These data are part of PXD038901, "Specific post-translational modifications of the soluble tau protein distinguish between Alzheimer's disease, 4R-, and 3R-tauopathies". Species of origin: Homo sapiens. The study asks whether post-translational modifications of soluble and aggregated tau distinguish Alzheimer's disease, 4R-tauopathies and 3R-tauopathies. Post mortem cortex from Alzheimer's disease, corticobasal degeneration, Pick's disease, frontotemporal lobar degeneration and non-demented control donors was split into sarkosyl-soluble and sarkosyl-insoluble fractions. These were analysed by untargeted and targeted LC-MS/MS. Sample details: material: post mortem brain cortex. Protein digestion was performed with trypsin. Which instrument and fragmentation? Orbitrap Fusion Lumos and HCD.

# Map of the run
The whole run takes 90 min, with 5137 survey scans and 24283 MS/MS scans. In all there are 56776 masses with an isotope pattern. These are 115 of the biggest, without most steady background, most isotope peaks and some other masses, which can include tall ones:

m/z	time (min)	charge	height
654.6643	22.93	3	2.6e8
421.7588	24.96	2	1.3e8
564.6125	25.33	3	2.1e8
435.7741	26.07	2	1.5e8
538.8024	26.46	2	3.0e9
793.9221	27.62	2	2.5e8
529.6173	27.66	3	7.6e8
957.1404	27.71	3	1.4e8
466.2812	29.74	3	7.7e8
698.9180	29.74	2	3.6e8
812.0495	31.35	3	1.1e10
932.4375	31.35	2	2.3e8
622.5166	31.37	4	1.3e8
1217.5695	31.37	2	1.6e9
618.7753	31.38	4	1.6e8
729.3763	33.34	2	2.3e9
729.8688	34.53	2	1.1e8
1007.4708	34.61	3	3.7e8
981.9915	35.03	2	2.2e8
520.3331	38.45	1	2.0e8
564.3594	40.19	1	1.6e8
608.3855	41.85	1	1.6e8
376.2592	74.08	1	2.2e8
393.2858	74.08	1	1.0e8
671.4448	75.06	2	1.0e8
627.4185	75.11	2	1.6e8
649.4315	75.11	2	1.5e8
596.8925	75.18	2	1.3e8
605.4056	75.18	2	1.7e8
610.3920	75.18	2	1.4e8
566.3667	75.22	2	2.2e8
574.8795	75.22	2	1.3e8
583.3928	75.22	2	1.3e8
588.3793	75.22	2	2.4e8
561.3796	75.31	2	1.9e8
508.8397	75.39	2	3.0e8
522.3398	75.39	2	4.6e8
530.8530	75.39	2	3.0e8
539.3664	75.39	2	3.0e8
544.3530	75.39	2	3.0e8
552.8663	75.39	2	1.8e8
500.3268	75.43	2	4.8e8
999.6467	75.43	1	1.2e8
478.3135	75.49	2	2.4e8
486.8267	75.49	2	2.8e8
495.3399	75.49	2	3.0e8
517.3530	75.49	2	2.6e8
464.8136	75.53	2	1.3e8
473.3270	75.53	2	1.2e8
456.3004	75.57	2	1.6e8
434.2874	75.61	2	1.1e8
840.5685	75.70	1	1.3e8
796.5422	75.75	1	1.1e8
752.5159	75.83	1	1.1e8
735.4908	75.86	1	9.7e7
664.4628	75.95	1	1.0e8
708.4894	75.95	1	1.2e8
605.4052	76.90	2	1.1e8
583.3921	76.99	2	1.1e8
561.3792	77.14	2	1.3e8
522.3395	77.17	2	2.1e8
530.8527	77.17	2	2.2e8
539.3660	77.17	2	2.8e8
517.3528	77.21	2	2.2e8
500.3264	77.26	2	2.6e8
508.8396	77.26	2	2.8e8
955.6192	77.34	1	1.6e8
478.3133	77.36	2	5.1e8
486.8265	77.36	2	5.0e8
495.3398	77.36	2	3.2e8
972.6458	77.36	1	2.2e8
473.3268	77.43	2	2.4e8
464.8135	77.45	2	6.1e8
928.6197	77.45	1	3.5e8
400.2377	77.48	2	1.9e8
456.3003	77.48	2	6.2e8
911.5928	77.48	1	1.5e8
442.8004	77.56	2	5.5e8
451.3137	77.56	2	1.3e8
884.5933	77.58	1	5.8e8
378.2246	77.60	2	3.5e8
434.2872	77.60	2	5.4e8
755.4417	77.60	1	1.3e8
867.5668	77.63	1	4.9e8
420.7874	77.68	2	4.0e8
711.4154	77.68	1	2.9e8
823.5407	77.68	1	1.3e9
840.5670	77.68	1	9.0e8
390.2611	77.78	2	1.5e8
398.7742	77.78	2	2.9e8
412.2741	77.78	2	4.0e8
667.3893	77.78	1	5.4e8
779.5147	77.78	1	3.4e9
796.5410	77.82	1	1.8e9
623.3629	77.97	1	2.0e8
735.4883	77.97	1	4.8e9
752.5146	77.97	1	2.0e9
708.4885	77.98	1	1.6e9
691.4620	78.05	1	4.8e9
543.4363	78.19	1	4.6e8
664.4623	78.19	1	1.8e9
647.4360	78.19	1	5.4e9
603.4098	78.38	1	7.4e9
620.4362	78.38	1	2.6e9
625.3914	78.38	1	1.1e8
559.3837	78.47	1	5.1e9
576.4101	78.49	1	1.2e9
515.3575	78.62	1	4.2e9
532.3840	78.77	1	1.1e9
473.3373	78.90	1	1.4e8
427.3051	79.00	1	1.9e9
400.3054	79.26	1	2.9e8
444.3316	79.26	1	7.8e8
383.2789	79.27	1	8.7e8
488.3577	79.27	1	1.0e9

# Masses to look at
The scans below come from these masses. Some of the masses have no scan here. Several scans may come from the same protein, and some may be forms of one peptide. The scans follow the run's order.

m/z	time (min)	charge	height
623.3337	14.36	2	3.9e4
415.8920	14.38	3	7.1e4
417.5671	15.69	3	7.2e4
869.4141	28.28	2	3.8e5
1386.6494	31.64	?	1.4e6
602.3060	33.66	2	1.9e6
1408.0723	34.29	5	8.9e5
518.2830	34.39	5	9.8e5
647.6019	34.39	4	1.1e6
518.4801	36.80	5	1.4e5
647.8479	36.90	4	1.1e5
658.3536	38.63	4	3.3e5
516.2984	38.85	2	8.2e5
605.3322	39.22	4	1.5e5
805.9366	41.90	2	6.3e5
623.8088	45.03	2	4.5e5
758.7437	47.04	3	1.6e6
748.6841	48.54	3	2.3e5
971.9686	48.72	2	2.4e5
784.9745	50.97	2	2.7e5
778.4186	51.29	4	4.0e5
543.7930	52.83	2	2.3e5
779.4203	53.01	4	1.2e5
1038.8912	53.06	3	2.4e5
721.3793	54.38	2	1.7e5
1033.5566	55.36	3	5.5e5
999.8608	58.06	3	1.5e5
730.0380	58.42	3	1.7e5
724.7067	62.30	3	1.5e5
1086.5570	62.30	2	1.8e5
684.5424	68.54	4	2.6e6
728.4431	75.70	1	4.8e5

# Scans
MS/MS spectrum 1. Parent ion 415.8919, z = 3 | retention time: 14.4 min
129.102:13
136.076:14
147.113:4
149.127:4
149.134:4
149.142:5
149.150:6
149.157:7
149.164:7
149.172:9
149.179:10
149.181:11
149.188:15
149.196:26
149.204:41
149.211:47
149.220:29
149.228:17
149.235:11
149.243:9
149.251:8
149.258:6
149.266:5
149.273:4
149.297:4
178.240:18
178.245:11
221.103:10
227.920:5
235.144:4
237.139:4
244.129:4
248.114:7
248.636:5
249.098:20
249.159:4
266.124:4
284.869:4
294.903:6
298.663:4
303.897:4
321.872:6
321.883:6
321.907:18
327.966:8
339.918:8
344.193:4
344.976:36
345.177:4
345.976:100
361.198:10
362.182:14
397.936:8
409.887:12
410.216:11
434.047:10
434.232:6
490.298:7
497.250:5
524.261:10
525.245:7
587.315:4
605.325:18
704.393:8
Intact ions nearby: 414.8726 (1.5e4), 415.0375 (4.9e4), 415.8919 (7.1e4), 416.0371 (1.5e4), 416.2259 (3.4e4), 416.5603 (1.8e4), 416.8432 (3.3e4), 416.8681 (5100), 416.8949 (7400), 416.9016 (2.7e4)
ID: QHLYVDKNTK
Estimated confidence: near certain
Competing matches: none found
Labelled peaks: b_2-NH3 = 249.098; y_5 = 605.325; b_3-NH3 = 362.182; imm(Y) = 136.076; y_1-H2O = 129.102; p-H2O³⁺ = 409.887; p-NH3³⁺ = 410.216; b_4-H2O = 524.261; b_3-H2O = 361.198; y_6 = 704.393; b_4-NH3 = 525.245; y_4 = 490.298; b_2-H2O = 248.114; y_7²⁺ = 434.232; y_1 = 147.113; y_3-NH3 = 345.177; b_2 = 266.124; y_5-H2O = 587.315; y_4-NH3²⁺ = 237.139; y_3-H2O = 344.193

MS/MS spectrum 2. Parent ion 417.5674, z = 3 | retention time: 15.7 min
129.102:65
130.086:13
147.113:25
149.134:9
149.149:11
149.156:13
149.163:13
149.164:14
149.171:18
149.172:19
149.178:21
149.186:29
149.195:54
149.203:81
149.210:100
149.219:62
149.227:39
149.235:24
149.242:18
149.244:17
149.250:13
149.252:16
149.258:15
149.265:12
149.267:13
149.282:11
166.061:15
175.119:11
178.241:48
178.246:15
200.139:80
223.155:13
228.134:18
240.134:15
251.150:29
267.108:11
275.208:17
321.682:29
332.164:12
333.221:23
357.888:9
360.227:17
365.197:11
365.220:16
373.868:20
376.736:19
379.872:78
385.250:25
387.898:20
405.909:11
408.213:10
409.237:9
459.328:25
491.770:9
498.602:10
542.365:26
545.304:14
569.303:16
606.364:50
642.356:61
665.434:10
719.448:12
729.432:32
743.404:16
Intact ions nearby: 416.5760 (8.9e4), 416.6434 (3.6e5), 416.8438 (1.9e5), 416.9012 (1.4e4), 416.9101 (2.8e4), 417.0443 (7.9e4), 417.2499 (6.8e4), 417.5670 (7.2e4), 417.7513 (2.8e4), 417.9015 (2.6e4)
ID: LHEKTPEQLR
Estimated confidence: very likely
Competing matches: none found
Labelled peaks: y_9³⁺ = 379.872; y_5 = 642.356; b_2 = 251.150; y_5²⁺ = 321.682; y_9²⁺ = 569.303; y_6 = 743.404; y_4 = 545.304; a_2 = 223.155; y_1 = 175.119; y_8-H2O²⁺ = 491.770

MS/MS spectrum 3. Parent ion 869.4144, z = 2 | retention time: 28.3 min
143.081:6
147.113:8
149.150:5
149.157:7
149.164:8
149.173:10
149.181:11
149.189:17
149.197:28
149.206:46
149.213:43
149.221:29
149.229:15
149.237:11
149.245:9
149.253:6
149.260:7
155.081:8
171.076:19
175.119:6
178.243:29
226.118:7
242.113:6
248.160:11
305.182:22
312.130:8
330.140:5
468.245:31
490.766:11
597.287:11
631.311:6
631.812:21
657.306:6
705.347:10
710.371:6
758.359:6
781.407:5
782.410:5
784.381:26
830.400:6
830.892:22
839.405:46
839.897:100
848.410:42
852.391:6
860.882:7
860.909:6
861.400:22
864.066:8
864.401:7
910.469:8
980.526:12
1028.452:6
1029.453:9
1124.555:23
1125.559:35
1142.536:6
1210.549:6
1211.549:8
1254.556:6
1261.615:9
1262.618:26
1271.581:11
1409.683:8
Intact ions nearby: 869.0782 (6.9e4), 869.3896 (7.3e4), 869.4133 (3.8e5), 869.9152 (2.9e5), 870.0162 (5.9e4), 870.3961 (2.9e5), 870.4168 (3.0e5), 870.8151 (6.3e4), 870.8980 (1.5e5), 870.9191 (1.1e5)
ID: [+43.0058]-QGTFHSQQALEYGTK
Estimated confidence: very likely
Competing matches: none found
Labelled peaks: y_4 = 468.245; y_10 = 1124.555; y_3 = 305.182; y_5 = 597.287; y_2 = 248.160; y_11 = 1261.615; b_3-H2O = 312.130; y_1 = 147.113; y_11²⁺ = 631.311; y_6 = 710.371; b_9 = 1028.452; y_7 13C = 782.410; y_7 = 781.407; b_3 = 330.140

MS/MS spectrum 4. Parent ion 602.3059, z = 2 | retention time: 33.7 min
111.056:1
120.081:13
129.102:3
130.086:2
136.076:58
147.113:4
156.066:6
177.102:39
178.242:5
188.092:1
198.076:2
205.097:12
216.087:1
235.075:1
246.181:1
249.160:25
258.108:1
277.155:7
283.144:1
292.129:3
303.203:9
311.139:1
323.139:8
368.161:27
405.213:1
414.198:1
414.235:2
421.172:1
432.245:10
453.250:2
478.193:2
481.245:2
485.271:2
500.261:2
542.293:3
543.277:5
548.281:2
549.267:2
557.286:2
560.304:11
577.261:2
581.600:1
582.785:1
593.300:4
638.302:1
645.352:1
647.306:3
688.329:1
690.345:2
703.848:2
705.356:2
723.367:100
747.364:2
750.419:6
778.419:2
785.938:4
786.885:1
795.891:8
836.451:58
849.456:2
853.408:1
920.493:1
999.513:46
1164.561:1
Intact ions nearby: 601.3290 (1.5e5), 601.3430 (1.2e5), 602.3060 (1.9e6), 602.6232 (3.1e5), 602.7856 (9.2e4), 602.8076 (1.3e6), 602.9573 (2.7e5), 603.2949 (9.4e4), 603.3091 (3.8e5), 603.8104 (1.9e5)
ID: GFYIYQEGVK
Estimated confidence: near certain
Competing matches: none found
Labelled peaks: y_6 = 723.367; y_7 = 836.451; imm(Y) = 136.076; y_8 = 999.513; a_2 = 177.102; b_3 = 368.161; YI-CO internal = 249.160; imm(F) = 120.081; b_2 = 205.097; y_5 = 560.304; y_4 = 432.245; y_3 = 303.203; YI internal = 277.155; y_5-NH3 = 543.277; p-H2O²⁺ = 593.300; y_1 = 147.113; y_1-H2O = 129.102; YQ internal = 292.129; y_5-H2O = 542.293; y_4-H2O = 414.235; y_8²⁺ = 500.261; a_4 = 453.250; b_4 = 481.245; YQEG internal = 478.193; y_1-NH3 = 130.086; y_6-H2O = 705.356; YQE internal = 421.172; y_2 = 246.181; QE internal = 258.108; QEGV internal = 414.198; FY-CO internal = 283.144; FY internal = 311.139; IYQ internal = 405.213

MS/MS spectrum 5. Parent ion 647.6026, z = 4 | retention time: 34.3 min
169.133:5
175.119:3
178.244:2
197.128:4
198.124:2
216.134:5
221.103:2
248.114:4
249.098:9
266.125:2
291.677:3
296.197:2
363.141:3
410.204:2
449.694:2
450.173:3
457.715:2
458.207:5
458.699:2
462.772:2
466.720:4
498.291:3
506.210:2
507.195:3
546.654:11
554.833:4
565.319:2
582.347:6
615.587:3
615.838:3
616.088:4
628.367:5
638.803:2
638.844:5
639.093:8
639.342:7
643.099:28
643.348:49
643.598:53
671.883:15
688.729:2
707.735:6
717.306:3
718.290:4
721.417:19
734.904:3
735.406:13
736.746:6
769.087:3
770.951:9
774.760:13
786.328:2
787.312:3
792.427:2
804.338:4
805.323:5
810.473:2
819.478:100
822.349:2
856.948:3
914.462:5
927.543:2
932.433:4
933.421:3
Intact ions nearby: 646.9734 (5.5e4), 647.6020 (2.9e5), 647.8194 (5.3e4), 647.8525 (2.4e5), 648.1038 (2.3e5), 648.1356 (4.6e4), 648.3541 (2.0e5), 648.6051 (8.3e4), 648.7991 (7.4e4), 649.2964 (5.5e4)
ID: QHNSGPNSKPVVSFIAGLTAPPGRR
Estimated confidence: near certain
Competing matches: none found
Labelled peaks: y_16²⁺ = 819.478; p-NH3⁴⁺ 13C = 643.598; p-NH3⁴⁺ = 643.348; p-H2O⁴⁺ = 643.099; y_14²⁺ = 721.417; y_13²⁺ = 671.883; y_23³⁺ = 774.760; y_16³⁺ = 546.654; b_2-NH3 = 249.098; y_15²⁺ = 770.951; y_21³⁺ = 707.735; y_5 = 582.347; y_22³⁺ = 736.746; y_12²⁺ = 628.367; PV-CO internal = 169.133; SK internal = 216.134; b_8-NH3 = 805.323; b_8-H2O = 804.338; b_9-H2O = 932.433; b_9-H2O²⁺ = 466.720; y_11²⁺ = 554.833; PV internal = 197.128; b_7-NH3 = 718.290; b_2-H2O = 248.114; y_24⁴⁺ 13C2 = 616.088; y_10²⁺ = 498.291; b_9-NH3 = 933.421; b_3-NH3 = 363.141; y_24⁴⁺ 13C = 615.838; b_7-H2O = 717.306; y_5²⁺ = 291.677; b_5-NH3 = 507.195; y_24⁴⁺ = 615.587; b_4-NH3 = 450.173; y_1 = 175.119; y_5-NH3 = 565.319; b_8 = 822.349; b_2 = 266.125; y_20³⁺ = 688.729; y_9²⁺ = 462.772; b_5-H2O = 506.210; PVV internal = 296.197; y_16-H2O²⁺ = 810.473; SK-H2O internal = 198.124

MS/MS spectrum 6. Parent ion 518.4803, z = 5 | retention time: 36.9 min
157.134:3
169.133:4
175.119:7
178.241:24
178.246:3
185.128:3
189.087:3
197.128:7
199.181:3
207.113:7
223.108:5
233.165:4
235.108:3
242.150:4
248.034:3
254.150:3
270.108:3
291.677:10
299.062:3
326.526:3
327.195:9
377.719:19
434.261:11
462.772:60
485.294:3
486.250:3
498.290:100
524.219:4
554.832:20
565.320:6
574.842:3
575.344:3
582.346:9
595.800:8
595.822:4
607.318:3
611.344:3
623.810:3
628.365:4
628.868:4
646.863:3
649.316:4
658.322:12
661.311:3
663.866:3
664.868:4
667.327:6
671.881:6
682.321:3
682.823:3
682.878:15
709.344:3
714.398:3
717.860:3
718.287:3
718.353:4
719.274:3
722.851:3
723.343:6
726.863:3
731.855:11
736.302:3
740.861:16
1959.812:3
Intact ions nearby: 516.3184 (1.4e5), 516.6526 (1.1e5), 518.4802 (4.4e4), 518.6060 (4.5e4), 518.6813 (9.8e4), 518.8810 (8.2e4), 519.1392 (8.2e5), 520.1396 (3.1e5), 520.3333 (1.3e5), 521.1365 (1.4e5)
Against scan 5, this peptide measures about 0.98 Da heavier. Recurring here: that scan's y_1, y_5, y_5²⁺, y_9²⁺, y_10²⁺, y_11²⁺, y_12²⁺ and y_13²⁺.
ID: QHNSGPN[+0.9840]SKPVVSFIAGLTAPPGRR
Estimated confidence: very likely
Competing matches: Q[+0.9840]HNSGPNSKPVVSFIAGLTAPPGRR, long shot; QHN[+0.9840]SGPNSKPVVSFIAGLTAPPGRR, long shot
The peaks do not settle the modification site.
Labelled peaks, assuming the first: y_10²⁺ = 498.290; y_9²⁺ = 462.772; y_11²⁺ = 554.832; y_7²⁺ = 377.719; b_14²⁺ = 740.861; b_13-H2O²⁺ = 658.322; y_8²⁺ = 434.261; b_14-H2O²⁺ = 731.855; y_5²⁺ = 291.677; y_5 = 582.346; y_6²⁺ = 327.195; SF-CO internal = 207.113; y_1 = 175.119; PV internal = 197.128; b_13²⁺ = 667.327; y_5-NH3 = 565.320; y_13²⁺ = 671.881; y_12²⁺ 13C = 628.868; y_12²⁺ = 628.365; PV-CO internal = 169.133; IAG internal = 242.150; b_5 = 524.219; y_4 = 485.294; b_12²⁺ = 623.810; IA-CO internal = 157.134; b_7 = 736.302; SF internal = 235.108; GPN[+0.9840] internal = 270.108; b_7-NH3 = 719.274; b_7-H2O = 718.287; IA internal = 185.128

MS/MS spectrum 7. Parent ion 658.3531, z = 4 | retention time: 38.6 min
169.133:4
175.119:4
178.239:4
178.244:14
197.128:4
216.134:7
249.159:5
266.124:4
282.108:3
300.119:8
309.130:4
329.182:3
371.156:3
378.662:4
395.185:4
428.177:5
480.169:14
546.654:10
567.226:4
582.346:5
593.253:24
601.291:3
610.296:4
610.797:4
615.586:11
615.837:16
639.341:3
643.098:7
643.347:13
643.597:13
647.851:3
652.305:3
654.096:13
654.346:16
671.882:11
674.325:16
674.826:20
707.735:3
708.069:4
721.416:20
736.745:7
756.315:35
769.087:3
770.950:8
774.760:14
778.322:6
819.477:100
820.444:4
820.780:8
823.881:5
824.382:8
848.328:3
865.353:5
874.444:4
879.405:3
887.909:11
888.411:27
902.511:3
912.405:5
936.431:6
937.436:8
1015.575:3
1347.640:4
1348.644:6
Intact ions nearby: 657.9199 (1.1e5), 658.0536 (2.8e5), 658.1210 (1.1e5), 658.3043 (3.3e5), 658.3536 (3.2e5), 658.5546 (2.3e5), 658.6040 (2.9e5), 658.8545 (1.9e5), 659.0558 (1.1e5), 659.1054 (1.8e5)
Compared with scan 5, the neutral mass is about 43.00 Da heavier. The peaks in common include that scan's y_14²⁺, y_15²⁺, y_16²⁺, y_16³⁺, y_21³⁺, y_22³⁺, y_23³⁺ and y_24⁴⁺. Shifted by that mass: scan 5's b_2 to 309.130, b_8 to 865.353.
ID: [+43.0058]-QHNSGPNSKPVVSFIAGLTAPPGRR
Estimated confidence: likely
Competing matches: none found
Labelled peaks: y_16²⁺ = 819.477; y_14²⁺ = 721.416; y_24⁴⁺ 13C = 615.837; p-NH3⁴⁺ 13C = 654.346; y_23³⁺ = 774.760; p-NH3⁴⁺ = 654.096; y_13²⁺ = 671.882; y_24⁴⁺ = 615.586; y_16³⁺ = 546.654; y_15²⁺ = 770.950; y_24³⁺ 13C = 820.780; y_22³⁺ = 736.745; b_7 = 778.322; y_5 = 582.346; b_8 = 865.353; y_21³⁺ 13C = 708.069; y_1 = 175.119; b_2 = 309.130; b_5 = 567.226; y_24³⁺ = 820.444; b_8-NH3 = 848.328; y_21³⁺ = 707.735

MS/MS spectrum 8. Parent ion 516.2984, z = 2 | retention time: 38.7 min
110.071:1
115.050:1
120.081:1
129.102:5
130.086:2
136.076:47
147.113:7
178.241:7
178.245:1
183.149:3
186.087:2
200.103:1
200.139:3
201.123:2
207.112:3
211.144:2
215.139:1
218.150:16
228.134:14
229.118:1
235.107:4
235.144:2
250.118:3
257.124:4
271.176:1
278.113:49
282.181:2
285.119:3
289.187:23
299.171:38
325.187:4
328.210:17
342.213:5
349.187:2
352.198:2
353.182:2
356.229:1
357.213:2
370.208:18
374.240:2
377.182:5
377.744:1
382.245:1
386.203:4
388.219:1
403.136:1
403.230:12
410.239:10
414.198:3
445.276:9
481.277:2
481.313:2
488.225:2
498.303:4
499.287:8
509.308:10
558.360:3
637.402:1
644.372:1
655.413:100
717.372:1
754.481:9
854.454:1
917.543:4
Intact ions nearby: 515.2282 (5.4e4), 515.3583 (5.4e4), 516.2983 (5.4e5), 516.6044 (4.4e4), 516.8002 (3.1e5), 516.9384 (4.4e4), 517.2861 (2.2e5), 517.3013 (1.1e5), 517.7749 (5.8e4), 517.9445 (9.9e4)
ID: [+43.0058]-AYVPIAQVK
Estimated confidence: very likely
Competing matches: none found
Labelled peaks: y_6 = 655.413; b_2 = 278.113; imm(Y) = 136.076; AQV internal = 299.171; y_6²⁺ = 328.210; QV internal = 228.134; PIAQV internal = 509.308; PIAQ internal = 410.239; y_4 = 445.276; y_7 = 754.481; y_1 = 147.113; b_3 = 377.182; y_1-H2O = 129.102; y_8 = 917.543; a_2 = 250.118; y_5 = 558.360; QV-CO internal = 200.139; PI-CO internal = 183.149; PIA internal = 282.181; a_3 = 349.187; y_3 = 374.240; PI internal = 211.144; y_1-NH3 = 130.086; y_3-NH3 = 357.213; b_1 = 115.050; y_7²⁺ = 377.744; y_3-H2O = 356.229; AQ internal = 200.103

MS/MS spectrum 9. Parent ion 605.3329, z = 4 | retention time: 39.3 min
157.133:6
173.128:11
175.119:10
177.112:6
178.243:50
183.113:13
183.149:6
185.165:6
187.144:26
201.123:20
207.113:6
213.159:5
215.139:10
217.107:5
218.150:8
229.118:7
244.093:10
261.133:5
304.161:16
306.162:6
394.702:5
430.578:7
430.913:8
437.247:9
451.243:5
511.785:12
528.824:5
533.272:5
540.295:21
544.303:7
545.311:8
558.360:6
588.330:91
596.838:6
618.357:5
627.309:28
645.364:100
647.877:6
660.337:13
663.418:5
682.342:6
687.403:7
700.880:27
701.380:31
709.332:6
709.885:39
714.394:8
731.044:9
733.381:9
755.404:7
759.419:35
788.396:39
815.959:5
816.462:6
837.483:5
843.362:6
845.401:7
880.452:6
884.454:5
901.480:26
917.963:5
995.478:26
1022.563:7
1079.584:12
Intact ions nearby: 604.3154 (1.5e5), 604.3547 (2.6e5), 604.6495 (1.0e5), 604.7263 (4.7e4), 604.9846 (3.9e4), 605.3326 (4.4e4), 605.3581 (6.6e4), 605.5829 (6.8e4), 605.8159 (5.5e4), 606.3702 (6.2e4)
ID: KM[+15.9949]GLVDQLVEPLGPGLKPPEER
Estimated confidence: near certain
Competing matches: none found
Labelled peaks: y_12²⁺ = 645.364; y_11-NH3²⁺ = 588.330; y_13²⁺ = 709.885; b_7 = 788.396; y_14²⁺ = 759.419; y_13-H2O²⁺ 13C = 701.380; y_5 = 627.309; y_13-H2O²⁺ = 700.880; b_8 = 901.480; y_10²⁺ = 540.295; VE-CO internal = 201.123; y_2 = 304.161; b_6 = 660.337; y_10 = 1079.584; y_9²⁺ = 511.785; DQ internal = 244.093; y_1 = 175.119; b_5 = 545.311; y_12³⁺ 13C = 430.913; y_6 = 755.404; y_9 = 1022.563; y_12³⁺ = 430.578; VE internal = 229.118; y_11²⁺ = 596.838; y_15²⁺ 13C = 816.462; LV-CO internal = 185.165; b_8-CH4SO = 837.483; y_15²⁺ = 815.959; b_7²⁺ = 394.702; b_8²⁺ = 451.243; y_3²⁺ = 217.107; b_8-NH3 = 884.454; LV internal = 213.159

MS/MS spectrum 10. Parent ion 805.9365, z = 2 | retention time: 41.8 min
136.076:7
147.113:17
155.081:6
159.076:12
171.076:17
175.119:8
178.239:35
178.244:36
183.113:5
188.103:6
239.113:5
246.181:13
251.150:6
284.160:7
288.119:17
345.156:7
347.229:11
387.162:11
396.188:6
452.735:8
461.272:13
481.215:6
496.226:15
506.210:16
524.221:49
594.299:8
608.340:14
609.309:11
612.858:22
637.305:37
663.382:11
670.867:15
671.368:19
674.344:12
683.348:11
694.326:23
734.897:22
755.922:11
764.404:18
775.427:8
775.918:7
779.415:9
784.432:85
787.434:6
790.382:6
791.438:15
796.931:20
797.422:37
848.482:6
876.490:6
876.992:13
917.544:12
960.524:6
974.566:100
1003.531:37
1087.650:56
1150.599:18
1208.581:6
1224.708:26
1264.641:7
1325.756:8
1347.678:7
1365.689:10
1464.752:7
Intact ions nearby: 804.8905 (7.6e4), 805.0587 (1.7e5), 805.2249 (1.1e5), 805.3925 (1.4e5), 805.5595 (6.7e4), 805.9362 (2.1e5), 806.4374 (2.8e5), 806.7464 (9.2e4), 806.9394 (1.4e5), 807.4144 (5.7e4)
ID: [+43.0058]-GGQTHLGLPVFNTVK
Estimated confidence: likely
Competing matches: none found
Labelled peaks: y_9 = 974.566; y_10 = 1087.650; b_5 = 524.221; b_10 = 1003.531; p-NH3²⁺ = 797.422; b_6 = 637.305; y_11 = 1224.708; b_7 = 694.326; y_11²⁺ = 612.858; p-H2O²⁺ = 796.931; b_11 = 1150.599; y_1 = 147.113; b_5-H2O = 506.210; a_5 = 496.226; y_5 = 608.340; y_2 = 246.181; y_4 = 461.272; b_13-H2O²⁺ = 674.344; y_8 = 917.544; b_13²⁺ = 683.348; y_3 = 347.229; b_4 = 387.162; y_12²⁺ = 663.382; a_6 = 609.309; y_14²⁺ = 755.922; b_13 = 1365.689; b_9²⁺ = 452.735; y_12 = 1325.756; b_12 = 1264.641; b_13-H2O = 1347.678; b_14 = 1464.752; b_8-NH3 = 790.382; y_7-NH3 = 787.434; HL internal = 251.150; TH internal = 239.113

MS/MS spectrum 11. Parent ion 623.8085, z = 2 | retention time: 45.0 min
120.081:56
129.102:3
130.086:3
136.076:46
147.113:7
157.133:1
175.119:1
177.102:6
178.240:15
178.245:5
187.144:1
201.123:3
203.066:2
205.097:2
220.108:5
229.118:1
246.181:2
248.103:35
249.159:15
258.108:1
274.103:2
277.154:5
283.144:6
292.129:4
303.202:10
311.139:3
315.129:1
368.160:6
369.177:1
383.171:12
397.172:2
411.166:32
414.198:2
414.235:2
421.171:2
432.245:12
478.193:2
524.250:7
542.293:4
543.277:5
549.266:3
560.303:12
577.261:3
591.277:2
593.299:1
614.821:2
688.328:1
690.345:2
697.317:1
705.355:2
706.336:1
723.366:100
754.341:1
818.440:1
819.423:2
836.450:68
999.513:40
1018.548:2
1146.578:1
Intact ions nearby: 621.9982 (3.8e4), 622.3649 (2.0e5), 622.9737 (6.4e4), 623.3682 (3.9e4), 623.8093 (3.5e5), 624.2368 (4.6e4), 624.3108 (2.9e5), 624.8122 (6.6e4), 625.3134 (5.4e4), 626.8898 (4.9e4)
Relative to scan 4, the neutral mass is about 43.01 Da heavier. The peaks in common include scan 4's y_1, y_2, y_3, y_4, y_5, y_6, y_7 and y_8. Shifted by that mass: scan 4's b_2 to 248.103, b_3 to 411.166, b_4 to 524.250.
ID: [+43.0058]-GFYIYQEGVK
Estimated confidence: very likely
Competing matches: none found
Labelled peaks: y_6 = 723.366; y_7 = 836.450; imm(F) = 120.081; imm(Y) = 136.076; y_8 = 999.513; b_2 = 248.103; b_3 = 411.166; YI-CO internal = 249.159; y_4 = 432.245; y_5 = 560.303; a_3 = 383.171; y_3 = 303.202; b_4 = 524.250; y_1 = 147.113; FY-CO internal = 283.144; y_5-NH3 = 543.277; a_2 = 220.108; YI internal = 277.154; YQ internal = 292.129; y_5-H2O = 542.293; y_1-H2O = 129.102; FY internal = 311.139; y_1-NH3 = 130.086; y_2 = 246.181; y_4-H2O = 414.235; YQE internal = 421.171; YQEG internal = 478.193; QEGV internal = 414.198; y_7-NH3 = 819.423; y_6-H2O = 705.355; y_6-NH3 = 706.336; QE internal = 258.108; y_7-H2O = 818.440; QEG internal = 315.129; y_9 = 1146.578

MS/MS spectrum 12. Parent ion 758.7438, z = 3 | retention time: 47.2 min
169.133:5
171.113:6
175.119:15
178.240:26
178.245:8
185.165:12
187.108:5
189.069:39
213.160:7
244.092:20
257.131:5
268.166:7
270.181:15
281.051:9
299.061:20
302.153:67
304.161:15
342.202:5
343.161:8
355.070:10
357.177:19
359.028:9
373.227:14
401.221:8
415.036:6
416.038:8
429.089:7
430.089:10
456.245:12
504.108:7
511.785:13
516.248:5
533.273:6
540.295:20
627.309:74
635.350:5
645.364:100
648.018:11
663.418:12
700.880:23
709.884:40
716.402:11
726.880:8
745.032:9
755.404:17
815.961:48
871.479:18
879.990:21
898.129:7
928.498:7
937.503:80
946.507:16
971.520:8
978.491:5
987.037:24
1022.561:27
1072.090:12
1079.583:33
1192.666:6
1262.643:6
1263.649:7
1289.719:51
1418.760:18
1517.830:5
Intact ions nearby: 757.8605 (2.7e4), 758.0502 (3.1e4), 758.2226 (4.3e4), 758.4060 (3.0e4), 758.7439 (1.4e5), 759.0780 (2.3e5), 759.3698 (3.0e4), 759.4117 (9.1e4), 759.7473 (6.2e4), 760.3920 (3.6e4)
Relative to scan 9, this peptide measures about 144.09 Da lighter. The peaks in common include scan 9's y_6, y_9, y_9²⁺, y_10, y_10²⁺, y_12²⁺, y_13²⁺ and y_15²⁺. Shifted by that mass: that scan's b_5 to 401.221 (b_4 here), b_6 to 516.248 (b_5 here).
ID: MGLVDQLVEPLGPGLKPPEER
Estimated confidence: near certain
Competing matches: none found
Labelled peaks: y_12²⁺ = 645.364; y_17²⁺ = 937.503; y_5 = 627.309; b_3 = 302.153; y_12 = 1289.719; y_15²⁺ = 815.961; y_13²⁺ = 709.884; b_2 = 189.069; y_10 = 1079.583; y_9 = 1022.561; y_18²⁺ = 987.037; y_13-H2O²⁺ = 700.880; y_16²⁺ = 879.990; y_10²⁺ = 540.295; DQ internal = 244.092; DQL internal = 357.177; y_16-NH3²⁺ = 871.479; y_13 = 1418.760; y_6 = 755.404; GLV internal = 270.181; y_2 = 304.161; y_1 = 175.119; a_4 = 373.227; y_9²⁺ = 511.785; LVDQ internal = 456.245; y_20²⁺ = 1072.090; LV-CO internal = 185.165; b_4 = 401.221; VDQ internal = 343.161; PLG internal = 268.166; y_17-H2O²⁺ = 928.498; LV internal = 213.160; y_11 = 1192.666; GL internal = 171.113; b_5 = 516.248; LVE internal = 342.202; y_14 = 1517.830

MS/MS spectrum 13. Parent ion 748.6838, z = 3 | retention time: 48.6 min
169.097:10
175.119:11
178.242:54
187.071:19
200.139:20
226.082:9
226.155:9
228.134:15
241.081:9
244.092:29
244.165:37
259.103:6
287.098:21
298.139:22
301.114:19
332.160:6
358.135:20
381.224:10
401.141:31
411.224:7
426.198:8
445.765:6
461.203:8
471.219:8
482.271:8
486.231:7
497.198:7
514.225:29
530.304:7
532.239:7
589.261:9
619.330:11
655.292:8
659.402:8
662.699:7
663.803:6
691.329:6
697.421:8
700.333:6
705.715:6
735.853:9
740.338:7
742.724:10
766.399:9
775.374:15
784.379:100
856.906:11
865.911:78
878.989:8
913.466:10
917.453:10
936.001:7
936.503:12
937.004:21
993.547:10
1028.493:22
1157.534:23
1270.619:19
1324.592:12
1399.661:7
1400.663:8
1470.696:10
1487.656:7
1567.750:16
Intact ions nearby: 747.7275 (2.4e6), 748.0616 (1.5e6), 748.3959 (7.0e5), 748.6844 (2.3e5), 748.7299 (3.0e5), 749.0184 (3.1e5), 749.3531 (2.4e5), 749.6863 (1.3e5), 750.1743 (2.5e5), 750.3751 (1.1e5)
ID: [+43.0058]-GGENIYPAELEDFFHTHPK
Estimated confidence: toss-up
Competing matches: none found
Labelled peaks: y_13²⁺ = 784.379; y_14²⁺ = 865.911; y_2 = 244.165; b_4 = 401.141; b_5 = 514.225; EN internal = 244.092; y_9 = 1157.534; y_8 = 1028.493; PAE internal = 298.139; b_3 = 287.098; NI-CO internal = 200.139; GEN internal = 301.114; y_10 = 1270.619; GE internal = 187.071; y_13 = 1567.750; NI internal = 228.134; y_13-H2O²⁺ = 775.374; y_14-H2O²⁺ = 856.906; y_5 = 619.330; y_12 = 1470.696; PA internal = 169.097; y_7 = 913.466; y_3 = 381.224; y_6 = 766.399; y_12²⁺ = 735.853; EN-H2O internal = 226.082; y_2-H2O = 226.155; YPAE internal = 461.203; PAELED internal = 655.292; y_4 = 482.271; y_11 13C = 1400.663; PAEL internal = 411.224; b_5-NH3 = 497.198; a_5 = 486.231; y_11 = 1399.661; a_3 = 259.103; YPA internal = 332.160; y_11²⁺ = 700.333; y_11-H2O²⁺ = 691.329

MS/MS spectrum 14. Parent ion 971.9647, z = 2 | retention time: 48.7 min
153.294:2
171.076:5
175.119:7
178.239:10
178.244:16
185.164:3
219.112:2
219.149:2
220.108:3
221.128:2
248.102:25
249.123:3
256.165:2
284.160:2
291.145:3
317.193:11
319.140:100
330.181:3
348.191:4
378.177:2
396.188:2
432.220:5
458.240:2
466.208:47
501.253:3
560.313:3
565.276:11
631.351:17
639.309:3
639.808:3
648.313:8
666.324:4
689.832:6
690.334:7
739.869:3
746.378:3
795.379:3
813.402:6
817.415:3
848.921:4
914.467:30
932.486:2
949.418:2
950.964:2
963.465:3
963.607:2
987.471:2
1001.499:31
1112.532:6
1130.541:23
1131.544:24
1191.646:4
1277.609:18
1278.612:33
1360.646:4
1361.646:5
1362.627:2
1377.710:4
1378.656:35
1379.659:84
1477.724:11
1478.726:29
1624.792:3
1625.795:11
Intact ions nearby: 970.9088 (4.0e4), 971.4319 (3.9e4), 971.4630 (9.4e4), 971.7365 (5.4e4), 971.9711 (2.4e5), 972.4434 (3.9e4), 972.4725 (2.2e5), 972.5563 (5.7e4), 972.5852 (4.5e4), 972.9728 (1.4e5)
ID: [+43.0058]-GFAFVTFESPADAKDAAR
Estimated confidence: very likely
Competing matches: none found
Labelled peaks: b_3 = 319.140; b_4 = 466.208; y_13 = 1378.656; y_10 = 1001.499; y_9 = 914.467; b_2 = 248.102; y_11 13C = 1131.544; y_11 = 1130.541; y_12 = 1277.609; y_6 = 631.351; b_5 = 565.276; y_3 = 317.193; y_14 = 1477.724; b_6-H2O = 648.313; y_13²⁺ 13C = 690.334; y_1 = 175.119; y_13²⁺ = 689.832; y_11-H2O = 1112.532; y_13-H2O 13C = 1361.646; y_4 = 432.220; b_6 = 666.324; y_13-H2O = 1360.646; FVT internal = 348.191; FVT-H2O internal = 330.181; b_7-H2O = 795.379; a_2 = 220.108; y_15 = 1624.792; y_12²⁺ 13C = 639.808; y_5 = 560.313; a_3 = 291.145; y_10²⁺ = 501.253; y_12²⁺ = 639.309; y_7 = 746.378; TF internal = 249.123; y_8 = 817.415; FA internal = 219.112; TF-CO internal = 221.128

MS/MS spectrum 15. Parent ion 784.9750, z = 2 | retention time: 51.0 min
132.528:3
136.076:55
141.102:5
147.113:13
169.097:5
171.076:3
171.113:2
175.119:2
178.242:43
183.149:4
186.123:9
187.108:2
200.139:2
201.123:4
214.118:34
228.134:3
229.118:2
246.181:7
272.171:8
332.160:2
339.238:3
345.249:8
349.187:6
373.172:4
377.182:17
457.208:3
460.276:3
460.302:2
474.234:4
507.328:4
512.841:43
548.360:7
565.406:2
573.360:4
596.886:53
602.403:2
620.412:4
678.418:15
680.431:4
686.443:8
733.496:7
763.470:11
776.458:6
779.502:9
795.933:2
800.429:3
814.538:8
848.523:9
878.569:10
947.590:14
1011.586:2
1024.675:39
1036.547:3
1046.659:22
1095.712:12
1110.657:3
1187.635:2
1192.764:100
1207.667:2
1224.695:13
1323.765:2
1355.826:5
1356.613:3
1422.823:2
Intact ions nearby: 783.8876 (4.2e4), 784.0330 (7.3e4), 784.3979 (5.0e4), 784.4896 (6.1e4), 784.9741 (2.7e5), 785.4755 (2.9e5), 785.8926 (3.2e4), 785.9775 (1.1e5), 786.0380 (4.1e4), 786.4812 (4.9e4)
ID: [+43.0058]-GLYPAPLKIIDVVK
Estimated confidence: likely
Competing matches: none found
Labelled peaks: y_11 = 1192.764; imm(Y) = 136.076; y_11²⁺ = 596.886; y_9²⁺ = 512.841; y_9 = 1024.675; b_2 = 214.118; b_3 = 377.182; y_12²⁺ = 678.418; y_1 = 147.113; b_11 = 1224.695; y_10 = 1095.712; a_2 = 186.123; y_7 = 814.538; y_3 = 345.249; y_6 = 686.443; y_2 = 246.181; y_10²⁺ = 548.360; a_3 = 349.187; p-NH3²⁺ = 776.458; y_12 = 1355.826; PA internal = 169.097; PA-CO internal = 141.102; PAPLK internal = 507.328; ID-CO internal = 201.123; b_4 = 474.234; y_5 = 573.360; PLKIID internal = 680.431; PAPLKI internal = 620.412; PLK internal = 339.238; y_4 = 460.276; ID internal = 229.118; PLKII internal = 565.406; b_13 = 1422.823; YPA internal = 332.160; b_12 = 1323.765; b_11-NH3 = 1207.667

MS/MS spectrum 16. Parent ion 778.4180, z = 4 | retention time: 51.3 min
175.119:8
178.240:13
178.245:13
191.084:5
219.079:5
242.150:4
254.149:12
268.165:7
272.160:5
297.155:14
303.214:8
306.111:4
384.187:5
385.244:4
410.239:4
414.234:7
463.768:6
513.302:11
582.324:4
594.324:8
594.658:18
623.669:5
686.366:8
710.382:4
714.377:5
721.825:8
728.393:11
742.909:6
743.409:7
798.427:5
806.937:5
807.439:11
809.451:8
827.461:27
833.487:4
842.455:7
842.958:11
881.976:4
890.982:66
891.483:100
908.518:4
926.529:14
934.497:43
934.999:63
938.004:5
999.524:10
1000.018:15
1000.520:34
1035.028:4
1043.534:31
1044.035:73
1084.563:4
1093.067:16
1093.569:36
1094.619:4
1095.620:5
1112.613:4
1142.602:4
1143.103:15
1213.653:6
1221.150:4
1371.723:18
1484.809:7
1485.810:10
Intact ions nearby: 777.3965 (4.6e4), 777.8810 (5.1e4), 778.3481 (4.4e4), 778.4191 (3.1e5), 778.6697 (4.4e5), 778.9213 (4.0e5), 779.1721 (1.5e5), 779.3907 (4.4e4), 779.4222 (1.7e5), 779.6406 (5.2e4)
ID: ISALQSAGVVVSMSPAQLGTTIYKEFEKR
Estimated confidence: near certain
Competing matches: none found
Labelled peaks: y_15²⁺ 13C = 891.483; y_18²⁺ 13C = 1044.035; y_15²⁺ = 890.982; y_16²⁺ 13C = 934.999; y_16²⁺ = 934.497; y_19²⁺ 13C = 1093.569; y_17²⁺ 13C = 1000.520; y_18²⁺ = 1043.534; b_9 = 827.461; y_11 = 1371.723; y_19²⁺ = 1093.067; y_17²⁺ = 1000.018; PAQ internal = 297.155; b_10 = 926.529; b_3-H2O = 254.149; b_8 = 728.393; b_5 = 513.302; y_14²⁺ 13C = 842.958; y_7 = 999.524; y_12 13C = 1485.810; y_2 = 303.214; y_11²⁺ = 686.366; y_1 = 175.119; y_15³⁺ = 594.324; b_9-H2O = 809.451; y_12²⁺ 13C = 743.409; y_12 = 1484.809; y_14²⁺ = 842.455; y_12²⁺ = 742.909; y_9 = 1213.653; y_13²⁺ = 806.937; b_12-H2O 13C = 1095.620; SM-CO internal = 191.084; y_13-NH3²⁺ = 798.427; SPAQ internal = 384.187; SM internal = 219.079; b_3 = 272.160; b_8-H2O = 710.382; b_10-H2O = 908.518; b_12-H2O = 1094.619; b_6-H2O = 582.324; y_18-NH3²⁺ = 1035.028; b_4 = 385.244; y_15-H2O²⁺ = 881.976; SMS internal = 306.111; y_20²⁺ = 1142.602; LQ internal = 242.150; y_19-NH3²⁺ = 1084.563; PAQL internal = 410.239

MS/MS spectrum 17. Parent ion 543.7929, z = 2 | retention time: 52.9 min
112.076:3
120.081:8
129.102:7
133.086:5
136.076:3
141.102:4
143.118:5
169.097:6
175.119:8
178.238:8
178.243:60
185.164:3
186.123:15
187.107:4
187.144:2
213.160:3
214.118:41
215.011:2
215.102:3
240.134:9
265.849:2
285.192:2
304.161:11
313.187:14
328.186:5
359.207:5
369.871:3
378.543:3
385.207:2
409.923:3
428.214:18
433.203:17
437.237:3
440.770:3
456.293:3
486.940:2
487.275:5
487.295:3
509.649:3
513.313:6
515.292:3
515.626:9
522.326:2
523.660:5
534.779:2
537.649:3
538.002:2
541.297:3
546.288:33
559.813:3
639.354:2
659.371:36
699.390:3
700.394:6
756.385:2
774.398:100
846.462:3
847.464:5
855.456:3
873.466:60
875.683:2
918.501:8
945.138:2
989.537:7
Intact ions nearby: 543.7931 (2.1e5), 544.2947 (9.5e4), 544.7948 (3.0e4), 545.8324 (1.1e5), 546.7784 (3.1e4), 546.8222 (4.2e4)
ID: [+43.0058]-GIVDLIEER
Estimated confidence: very likely
Competing matches: none found
Labelled peaks: y_6 = 774.398; y_7 = 873.466; b_2 = 214.118; y_5 = 659.371; y_4 = 546.288; b_4 = 428.214; y_3 = 433.203; a_2 = 186.123; b_3 = 313.187; y_2 = 304.161; y_1 = 175.119; IVD internal = 328.186; VD-CO internal = 187.107; IV internal = 213.160; IV-CO internal = 185.164; VD internal = 215.102; y_7-H2O = 855.456; y_7²⁺ = 437.237; b_5 = 541.297; y_6-H2O = 756.385; a_3 = 285.192

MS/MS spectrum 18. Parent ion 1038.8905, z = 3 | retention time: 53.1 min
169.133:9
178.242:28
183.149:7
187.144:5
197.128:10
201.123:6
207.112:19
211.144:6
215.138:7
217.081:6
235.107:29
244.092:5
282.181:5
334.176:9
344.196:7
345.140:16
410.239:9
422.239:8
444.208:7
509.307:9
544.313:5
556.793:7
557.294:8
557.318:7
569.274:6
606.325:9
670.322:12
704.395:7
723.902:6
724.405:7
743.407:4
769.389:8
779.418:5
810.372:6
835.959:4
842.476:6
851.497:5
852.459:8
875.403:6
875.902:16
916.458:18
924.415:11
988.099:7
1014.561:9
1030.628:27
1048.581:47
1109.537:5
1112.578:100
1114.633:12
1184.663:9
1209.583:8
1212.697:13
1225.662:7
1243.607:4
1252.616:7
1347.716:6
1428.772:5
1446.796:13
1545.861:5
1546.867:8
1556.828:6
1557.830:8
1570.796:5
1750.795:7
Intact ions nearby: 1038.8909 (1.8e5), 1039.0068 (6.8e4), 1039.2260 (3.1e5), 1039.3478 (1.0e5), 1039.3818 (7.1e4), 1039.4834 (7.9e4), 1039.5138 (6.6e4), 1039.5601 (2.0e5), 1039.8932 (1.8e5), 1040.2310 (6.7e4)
ID: AYVPIAQVKDVYVVTDQIPVFVTM[+15.9949]FQK
Estimated confidence: near certain
Competing matches: none found
Labelled peaks: y_9 = 1112.578; y_9-CH4SO = 1048.581; b_2 = 235.107; a_2 = 207.112; y_7 = 916.458; TDQ internal = 345.140; b_13 = 1446.796; y_5 = 670.322; VP internal = 197.128; VP-CO internal = 169.133; PIAQV internal = 509.307; b_3 = 334.176; b_11 = 1184.663; PIAQ internal = 410.239; y_5-CH4SO = 606.325; y_3 = 422.239; b_14 13C = 1546.867; y_7-CH4SO = 852.459; y_6 = 769.389; p²⁺ = 1557.830; y_9²⁺ 13C = 557.294; PI-CO internal = 183.149; PVF internal = 344.196; VTDQ internal = 444.208; y_10 = 1225.662; b_13²⁺ 13C = 724.405; y_9²⁺ = 556.793; b_12 = 1347.716; b_13²⁺ = 723.902; PI internal = 211.144; VT internal = 201.123; y_4 = 569.274; b_8 = 842.476; TD internal = 217.081; b_14 = 1545.861; PIA internal = 282.181; b_5 = 544.313; DQ internal = 244.092; b_7 = 743.407

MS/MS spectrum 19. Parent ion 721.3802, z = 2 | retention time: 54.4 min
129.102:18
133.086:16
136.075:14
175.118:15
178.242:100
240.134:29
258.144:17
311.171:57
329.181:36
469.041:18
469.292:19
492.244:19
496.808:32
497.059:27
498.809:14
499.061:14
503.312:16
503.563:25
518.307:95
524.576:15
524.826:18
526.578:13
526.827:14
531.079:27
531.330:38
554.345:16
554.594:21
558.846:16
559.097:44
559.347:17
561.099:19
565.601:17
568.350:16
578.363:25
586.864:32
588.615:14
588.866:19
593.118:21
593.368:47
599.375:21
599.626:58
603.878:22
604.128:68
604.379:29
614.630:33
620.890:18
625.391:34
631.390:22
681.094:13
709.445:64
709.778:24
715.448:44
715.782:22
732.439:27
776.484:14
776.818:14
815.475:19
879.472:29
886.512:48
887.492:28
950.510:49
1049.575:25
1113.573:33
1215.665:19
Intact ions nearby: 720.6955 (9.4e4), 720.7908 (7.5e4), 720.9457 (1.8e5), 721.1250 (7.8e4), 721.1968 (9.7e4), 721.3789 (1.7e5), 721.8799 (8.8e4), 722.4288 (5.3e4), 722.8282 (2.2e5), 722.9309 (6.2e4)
ID: [+43.0058]-LTAYAM[+15.9949]TIPFVR
Estimated confidence: very likely
Competing matches: none found
Labelled peaks: y_4 = 518.307; b_3-H2O = 311.171; y_8 = 950.510; y_8-CH4SO = 886.512; b_3 = 329.181; y_9 = 1113.573; y_7 = 879.472; b_2-H2O = 240.134; y_6 = 732.439; y_9-CH4SO = 1049.575; y_5 = 631.390; b_4 = 492.244; y_7-CH4SO = 815.475; a_1 = 129.102; b_2 = 258.144; y_1 = 175.118; imm(Y) = 136.075

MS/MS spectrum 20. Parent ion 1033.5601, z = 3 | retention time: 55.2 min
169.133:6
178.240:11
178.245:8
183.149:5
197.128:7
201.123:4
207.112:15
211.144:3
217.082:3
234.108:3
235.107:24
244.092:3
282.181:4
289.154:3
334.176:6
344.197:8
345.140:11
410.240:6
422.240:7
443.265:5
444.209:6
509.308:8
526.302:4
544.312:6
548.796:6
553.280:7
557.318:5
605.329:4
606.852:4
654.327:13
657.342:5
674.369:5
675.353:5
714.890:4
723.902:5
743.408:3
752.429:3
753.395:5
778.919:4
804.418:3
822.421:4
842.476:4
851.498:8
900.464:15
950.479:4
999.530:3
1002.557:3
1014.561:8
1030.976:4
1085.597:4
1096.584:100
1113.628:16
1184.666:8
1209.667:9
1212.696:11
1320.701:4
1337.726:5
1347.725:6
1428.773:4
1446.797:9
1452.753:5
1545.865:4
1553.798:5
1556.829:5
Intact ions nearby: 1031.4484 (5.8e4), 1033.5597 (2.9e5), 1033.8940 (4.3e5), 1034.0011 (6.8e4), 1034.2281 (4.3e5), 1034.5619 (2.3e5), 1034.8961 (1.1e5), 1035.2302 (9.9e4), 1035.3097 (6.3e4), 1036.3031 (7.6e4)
Compared with scan 18, the neutral mass is about 15.99 Da lighter. Recurring here: that scan's b_7, b_8, b_11, b_12, b_13, b_13²⁺, b_14 and y_3. Moved by the same mass: scan 18's y_4 to 553.280, y_5 to 654.327, y_6 to 753.395, y_7 to 900.464, y_9 to 1096.584.
ID: AYVPIAQVKDVYVVTDQIPVFVTMFQK
Estimated confidence: near certain
Competing matches: none found
Labelled peaks: y_9 = 1096.584; b_2 = 235.107; y_7 = 900.464; a_2 = 207.112; y_5 = 654.327; TDQ internal = 345.140; y_10 = 1209.667; b_13 = 1446.797; b_11 = 1184.666; PVF internal = 344.197; PIAQV internal = 509.308; y_3 = 422.240; y_4 = 553.280; VP internal = 197.128; VTDQ internal = 444.209; b_5 = 544.312; b_3 = 334.176; b_12 = 1347.725; y_9²⁺ = 548.796; VP-CO internal = 169.133; PIAQ internal = 410.240; y_13 = 1553.798; y_12 = 1452.753; PVFV internal = 443.265; b_13²⁺ = 723.902; y_11 = 1337.726; PI-CO internal = 183.149; y_6 = 753.395; b_12²⁺ = 674.369; PVFVTM internal = 675.353; b_8 = 842.476; b_14 = 1545.865; b_10 = 1085.597; PIA internal = 282.181; b_5-H2O = 526.302; b_13-H2O²⁺ = 714.890; y_11-NH3 = 1320.701; VT internal = 201.123; b_7 = 743.408; DQ internal = 244.092; TD internal = 217.082; y_8 = 999.530; PI internal = 211.144

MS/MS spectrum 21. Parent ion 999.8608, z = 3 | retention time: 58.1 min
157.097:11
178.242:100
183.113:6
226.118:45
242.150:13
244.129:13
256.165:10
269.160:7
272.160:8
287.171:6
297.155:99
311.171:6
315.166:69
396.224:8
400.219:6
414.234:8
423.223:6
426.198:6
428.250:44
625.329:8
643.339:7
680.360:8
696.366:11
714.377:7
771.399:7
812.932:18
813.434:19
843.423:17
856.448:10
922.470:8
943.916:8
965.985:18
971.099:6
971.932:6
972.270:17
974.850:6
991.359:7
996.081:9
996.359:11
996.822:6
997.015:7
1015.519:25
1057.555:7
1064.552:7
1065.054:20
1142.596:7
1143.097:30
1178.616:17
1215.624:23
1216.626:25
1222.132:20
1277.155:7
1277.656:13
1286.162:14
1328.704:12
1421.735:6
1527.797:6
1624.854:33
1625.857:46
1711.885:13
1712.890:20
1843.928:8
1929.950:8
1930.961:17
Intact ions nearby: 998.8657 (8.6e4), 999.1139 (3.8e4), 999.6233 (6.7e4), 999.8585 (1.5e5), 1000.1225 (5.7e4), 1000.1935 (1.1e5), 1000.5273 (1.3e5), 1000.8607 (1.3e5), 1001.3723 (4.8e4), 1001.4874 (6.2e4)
ID: [+43.0058]-ISALQSAGVVVSMSPAQLGTTIYKEFEK
Estimated confidence: very likely
Competing matches: none found
Labelled peaks: b_3-H2O = 297.155; b_3 = 315.166; y_14 13C = 1625.857; b_2-H2O = 226.118; b_4 = 428.250; y_14 = 1624.854; y_10 13C = 1216.626; y_10 = 1215.624; y_15 13C = 1712.890; y_14²⁺ 13C = 813.434; y_14²⁺ = 812.932; y_6 = 843.423; y_17 13C = 1930.961; y_15 = 1711.885; y_24-NH3²⁺ 13C = 1277.656; b_2 = 244.129; LQ internal = 242.150; y_11 = 1328.704; b_1 = 157.097; b_7-H2O = 696.366; GVV internal = 256.165; y_15²⁺ = 856.448; b_6-H2O = 625.329; y_5 = 680.360; SAL internal = 272.160; y_17 = 1929.950; y_24-NH3²⁺ = 1277.155; b_6 = 643.339; b_8 = 771.399; y_19²⁺ = 1064.552; y_8 = 1057.555; b_7 = 714.377; y_21²⁺ = 1142.596; a_3 = 287.171; y_3 = 423.223; SALQ internal = 400.219; y_13 = 1527.797

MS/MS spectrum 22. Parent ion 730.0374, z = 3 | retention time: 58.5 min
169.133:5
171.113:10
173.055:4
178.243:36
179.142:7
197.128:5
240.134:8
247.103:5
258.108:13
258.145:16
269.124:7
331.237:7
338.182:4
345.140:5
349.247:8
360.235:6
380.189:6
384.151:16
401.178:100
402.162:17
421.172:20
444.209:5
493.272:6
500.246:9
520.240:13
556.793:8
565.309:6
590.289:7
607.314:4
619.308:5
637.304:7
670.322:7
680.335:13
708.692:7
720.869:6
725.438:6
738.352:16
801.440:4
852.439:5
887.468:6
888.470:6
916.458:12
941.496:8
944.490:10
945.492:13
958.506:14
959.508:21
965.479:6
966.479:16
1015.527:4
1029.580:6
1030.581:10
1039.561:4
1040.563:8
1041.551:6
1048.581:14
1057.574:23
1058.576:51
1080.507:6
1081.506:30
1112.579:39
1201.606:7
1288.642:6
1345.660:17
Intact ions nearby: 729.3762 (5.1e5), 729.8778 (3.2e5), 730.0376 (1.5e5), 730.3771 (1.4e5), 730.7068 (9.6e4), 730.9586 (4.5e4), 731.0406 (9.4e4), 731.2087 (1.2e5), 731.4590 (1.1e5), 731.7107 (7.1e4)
ID: [+43.0058]-DVYVVTDQIPVFVTM[+15.9949]FQK
Estimated confidence: toss-up
Competing matches: none found
Labelled peaks: y_9 = 1112.579; b_3 = 421.172; y_2-NH3 = 258.145; y_9-CH4SO = 1048.581; b_4 = 520.240; b_2 = 258.108; y_7 = 916.458; y_9²⁺ = 556.793; y_5 = 670.322; b_5 = 619.308; y_8 = 1015.527

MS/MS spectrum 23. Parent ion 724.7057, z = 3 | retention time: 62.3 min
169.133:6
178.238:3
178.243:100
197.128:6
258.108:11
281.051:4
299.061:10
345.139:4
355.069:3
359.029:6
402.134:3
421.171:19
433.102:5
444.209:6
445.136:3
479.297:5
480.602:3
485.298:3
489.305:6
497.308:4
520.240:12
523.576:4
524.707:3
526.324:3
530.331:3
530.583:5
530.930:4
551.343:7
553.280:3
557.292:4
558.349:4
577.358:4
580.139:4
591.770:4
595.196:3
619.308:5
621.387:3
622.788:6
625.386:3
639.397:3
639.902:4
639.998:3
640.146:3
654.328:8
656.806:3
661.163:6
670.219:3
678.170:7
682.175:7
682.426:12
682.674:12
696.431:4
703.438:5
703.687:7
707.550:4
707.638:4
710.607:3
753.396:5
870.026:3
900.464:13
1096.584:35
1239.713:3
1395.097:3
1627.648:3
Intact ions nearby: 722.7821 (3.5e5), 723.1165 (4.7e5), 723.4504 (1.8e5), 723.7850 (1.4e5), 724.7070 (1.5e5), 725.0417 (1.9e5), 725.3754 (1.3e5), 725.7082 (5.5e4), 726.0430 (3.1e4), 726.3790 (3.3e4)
Against scan 20, the neutral mass is about 926.56 Da lighter. The peaks in common include scan 20's y_4, y_5, y_6, y_7 and y_9. Moved by the same mass: that scan's b_11 to 258.108 (b_2 here), b_12 to 421.171 (b_3 here), b_13 to 520.240 (b_4 here), b_14 to 619.308 (b_5 here).
ID: [+43.0058]-DVYVVTDQIPVFVTMFQK
Estimated confidence: very likely
Competing matches: none found
Labelled peaks: y_9 = 1096.584; b_3 = 421.171; y_7 = 900.464; b_4 = 520.240; b_2 = 258.108; y_5 = 654.328; VTDQ internal = 444.209; y_6 = 753.396; b_5 = 619.308; TDQ internal = 345.139; y_4 = 553.280

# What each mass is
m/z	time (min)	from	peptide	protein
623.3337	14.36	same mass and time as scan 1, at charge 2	QHLYVDKNTK	SUCLG1
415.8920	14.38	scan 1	QHLYVDKNTK	SUCLG1
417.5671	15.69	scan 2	LHEKTPEQLR	ACSF2
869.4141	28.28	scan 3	[+43.0058]-QGTFHSQQALEYGTK	SUCLG1
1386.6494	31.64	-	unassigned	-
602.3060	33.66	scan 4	GFYIYQEGVK	HADHA
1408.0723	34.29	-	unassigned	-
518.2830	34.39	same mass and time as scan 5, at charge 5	QHNSGPNSKPVVSFIAGLTAPPGRR	SUCLG1
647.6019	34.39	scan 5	QHNSGPNSKPVVSFIAGLTAPPGRR	SUCLG1
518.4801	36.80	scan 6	QHNSGPN[+0.9840]SKPVVSFIAGLTAPPGRR (site uncertain)	SUCLG1
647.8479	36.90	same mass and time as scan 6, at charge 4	QHNSGPN[+0.9840]SKPVVSFIAGLTAPPGRR (site uncertain)	SUCLG1
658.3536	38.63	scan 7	[+43.0058]-QHNSGPNSKPVVSFIAGLTAPPGRR (uncertain)	SUCLG1, if the peptide is right
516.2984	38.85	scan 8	[+43.0058]-AYVPIAQVK	GPNMB
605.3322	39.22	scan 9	KM[+15.9949]GLVDQLVEPLGPGLKPPEER	HADHA
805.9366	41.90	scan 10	[+43.0058]-GGQTHLGLPVFNTVK (uncertain)	SUCLG1, if the peptide is right
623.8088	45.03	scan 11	[+43.0058]-GFYIYQEGVK	HADHA
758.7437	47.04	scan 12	MGLVDQLVEPLGPGLKPPEER	HADHA
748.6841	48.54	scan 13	[+43.0058]-GGENIYPAELEDFFHTHPK (uncertain)	ACSF2, if the peptide is right
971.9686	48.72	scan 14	[+43.0058]-GFAFVTFESPADAKDAAR	RBMX (or a close relative)
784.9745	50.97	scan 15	[+43.0058]-GLYPAPLKIIDVVK (uncertain)	HADHA, if the peptide is right
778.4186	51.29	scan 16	ISALQSAGVVVSMSPAQLGTTIYKEFEKR	SUCLG1
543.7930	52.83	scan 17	[+43.0058]-GIVDLIEER	GFM1
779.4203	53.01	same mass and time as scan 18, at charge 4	AYVPIAQVKDVYVVTDQIPVFVTM[+15.9949]FQK	GPNMB
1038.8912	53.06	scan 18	AYVPIAQVKDVYVVTDQIPVFVTM[+15.9949]FQK	GPNMB
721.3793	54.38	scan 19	[+43.0058]-LTAYAM[+15.9949]TIPFVR	HADHA
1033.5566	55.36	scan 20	AYVPIAQVKDVYVVTDQIPVFVTMFQK	GPNMB
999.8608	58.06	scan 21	[+43.0058]-ISALQSAGVVVSMSPAQLGTTIYKEFEK	SUCLG1
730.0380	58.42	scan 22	[+43.0058]-DVYVVTDQIPVFVTM[+15.9949]FQK (only a guess)	GPNMB, if the peptide is right
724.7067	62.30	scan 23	[+43.0058]-DVYVVTDQIPVFVTMFQK	GPNMB
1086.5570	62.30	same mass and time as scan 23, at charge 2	[+43.0058]-DVYVVTDQIPVFVTMFQK	GPNMB
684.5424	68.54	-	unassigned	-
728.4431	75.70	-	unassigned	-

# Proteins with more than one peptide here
- Scans 1, 3, 5, 6, 16 and 21: 5 peptides of Succinate--CoA ligase [ADP/GDP-forming] subunit alpha, mitochondrial (SUCLG1, P53597). These scans cover residues 48-57, 67-81, 272-296 and 315-343 of its 346 residues. Scans 7 and 10 may belong here too.
- Scans 4, 9, 11, 12 and 19: 4 peptides of Trifunctional enzyme subunit alpha, mitochondrial (HADHA, P40939). These scans cover residues 214-235, 268-279 and 635-644 of its 763 residues. Scan 15 may belong here too.
- Scans 8, 18, 20 and 23: 3 peptides of Transmembrane glycoprotein NMB (GPNMB, Q14956). These scans cover residues 219-245 of its 572 residues. Scan 22 may belong here too.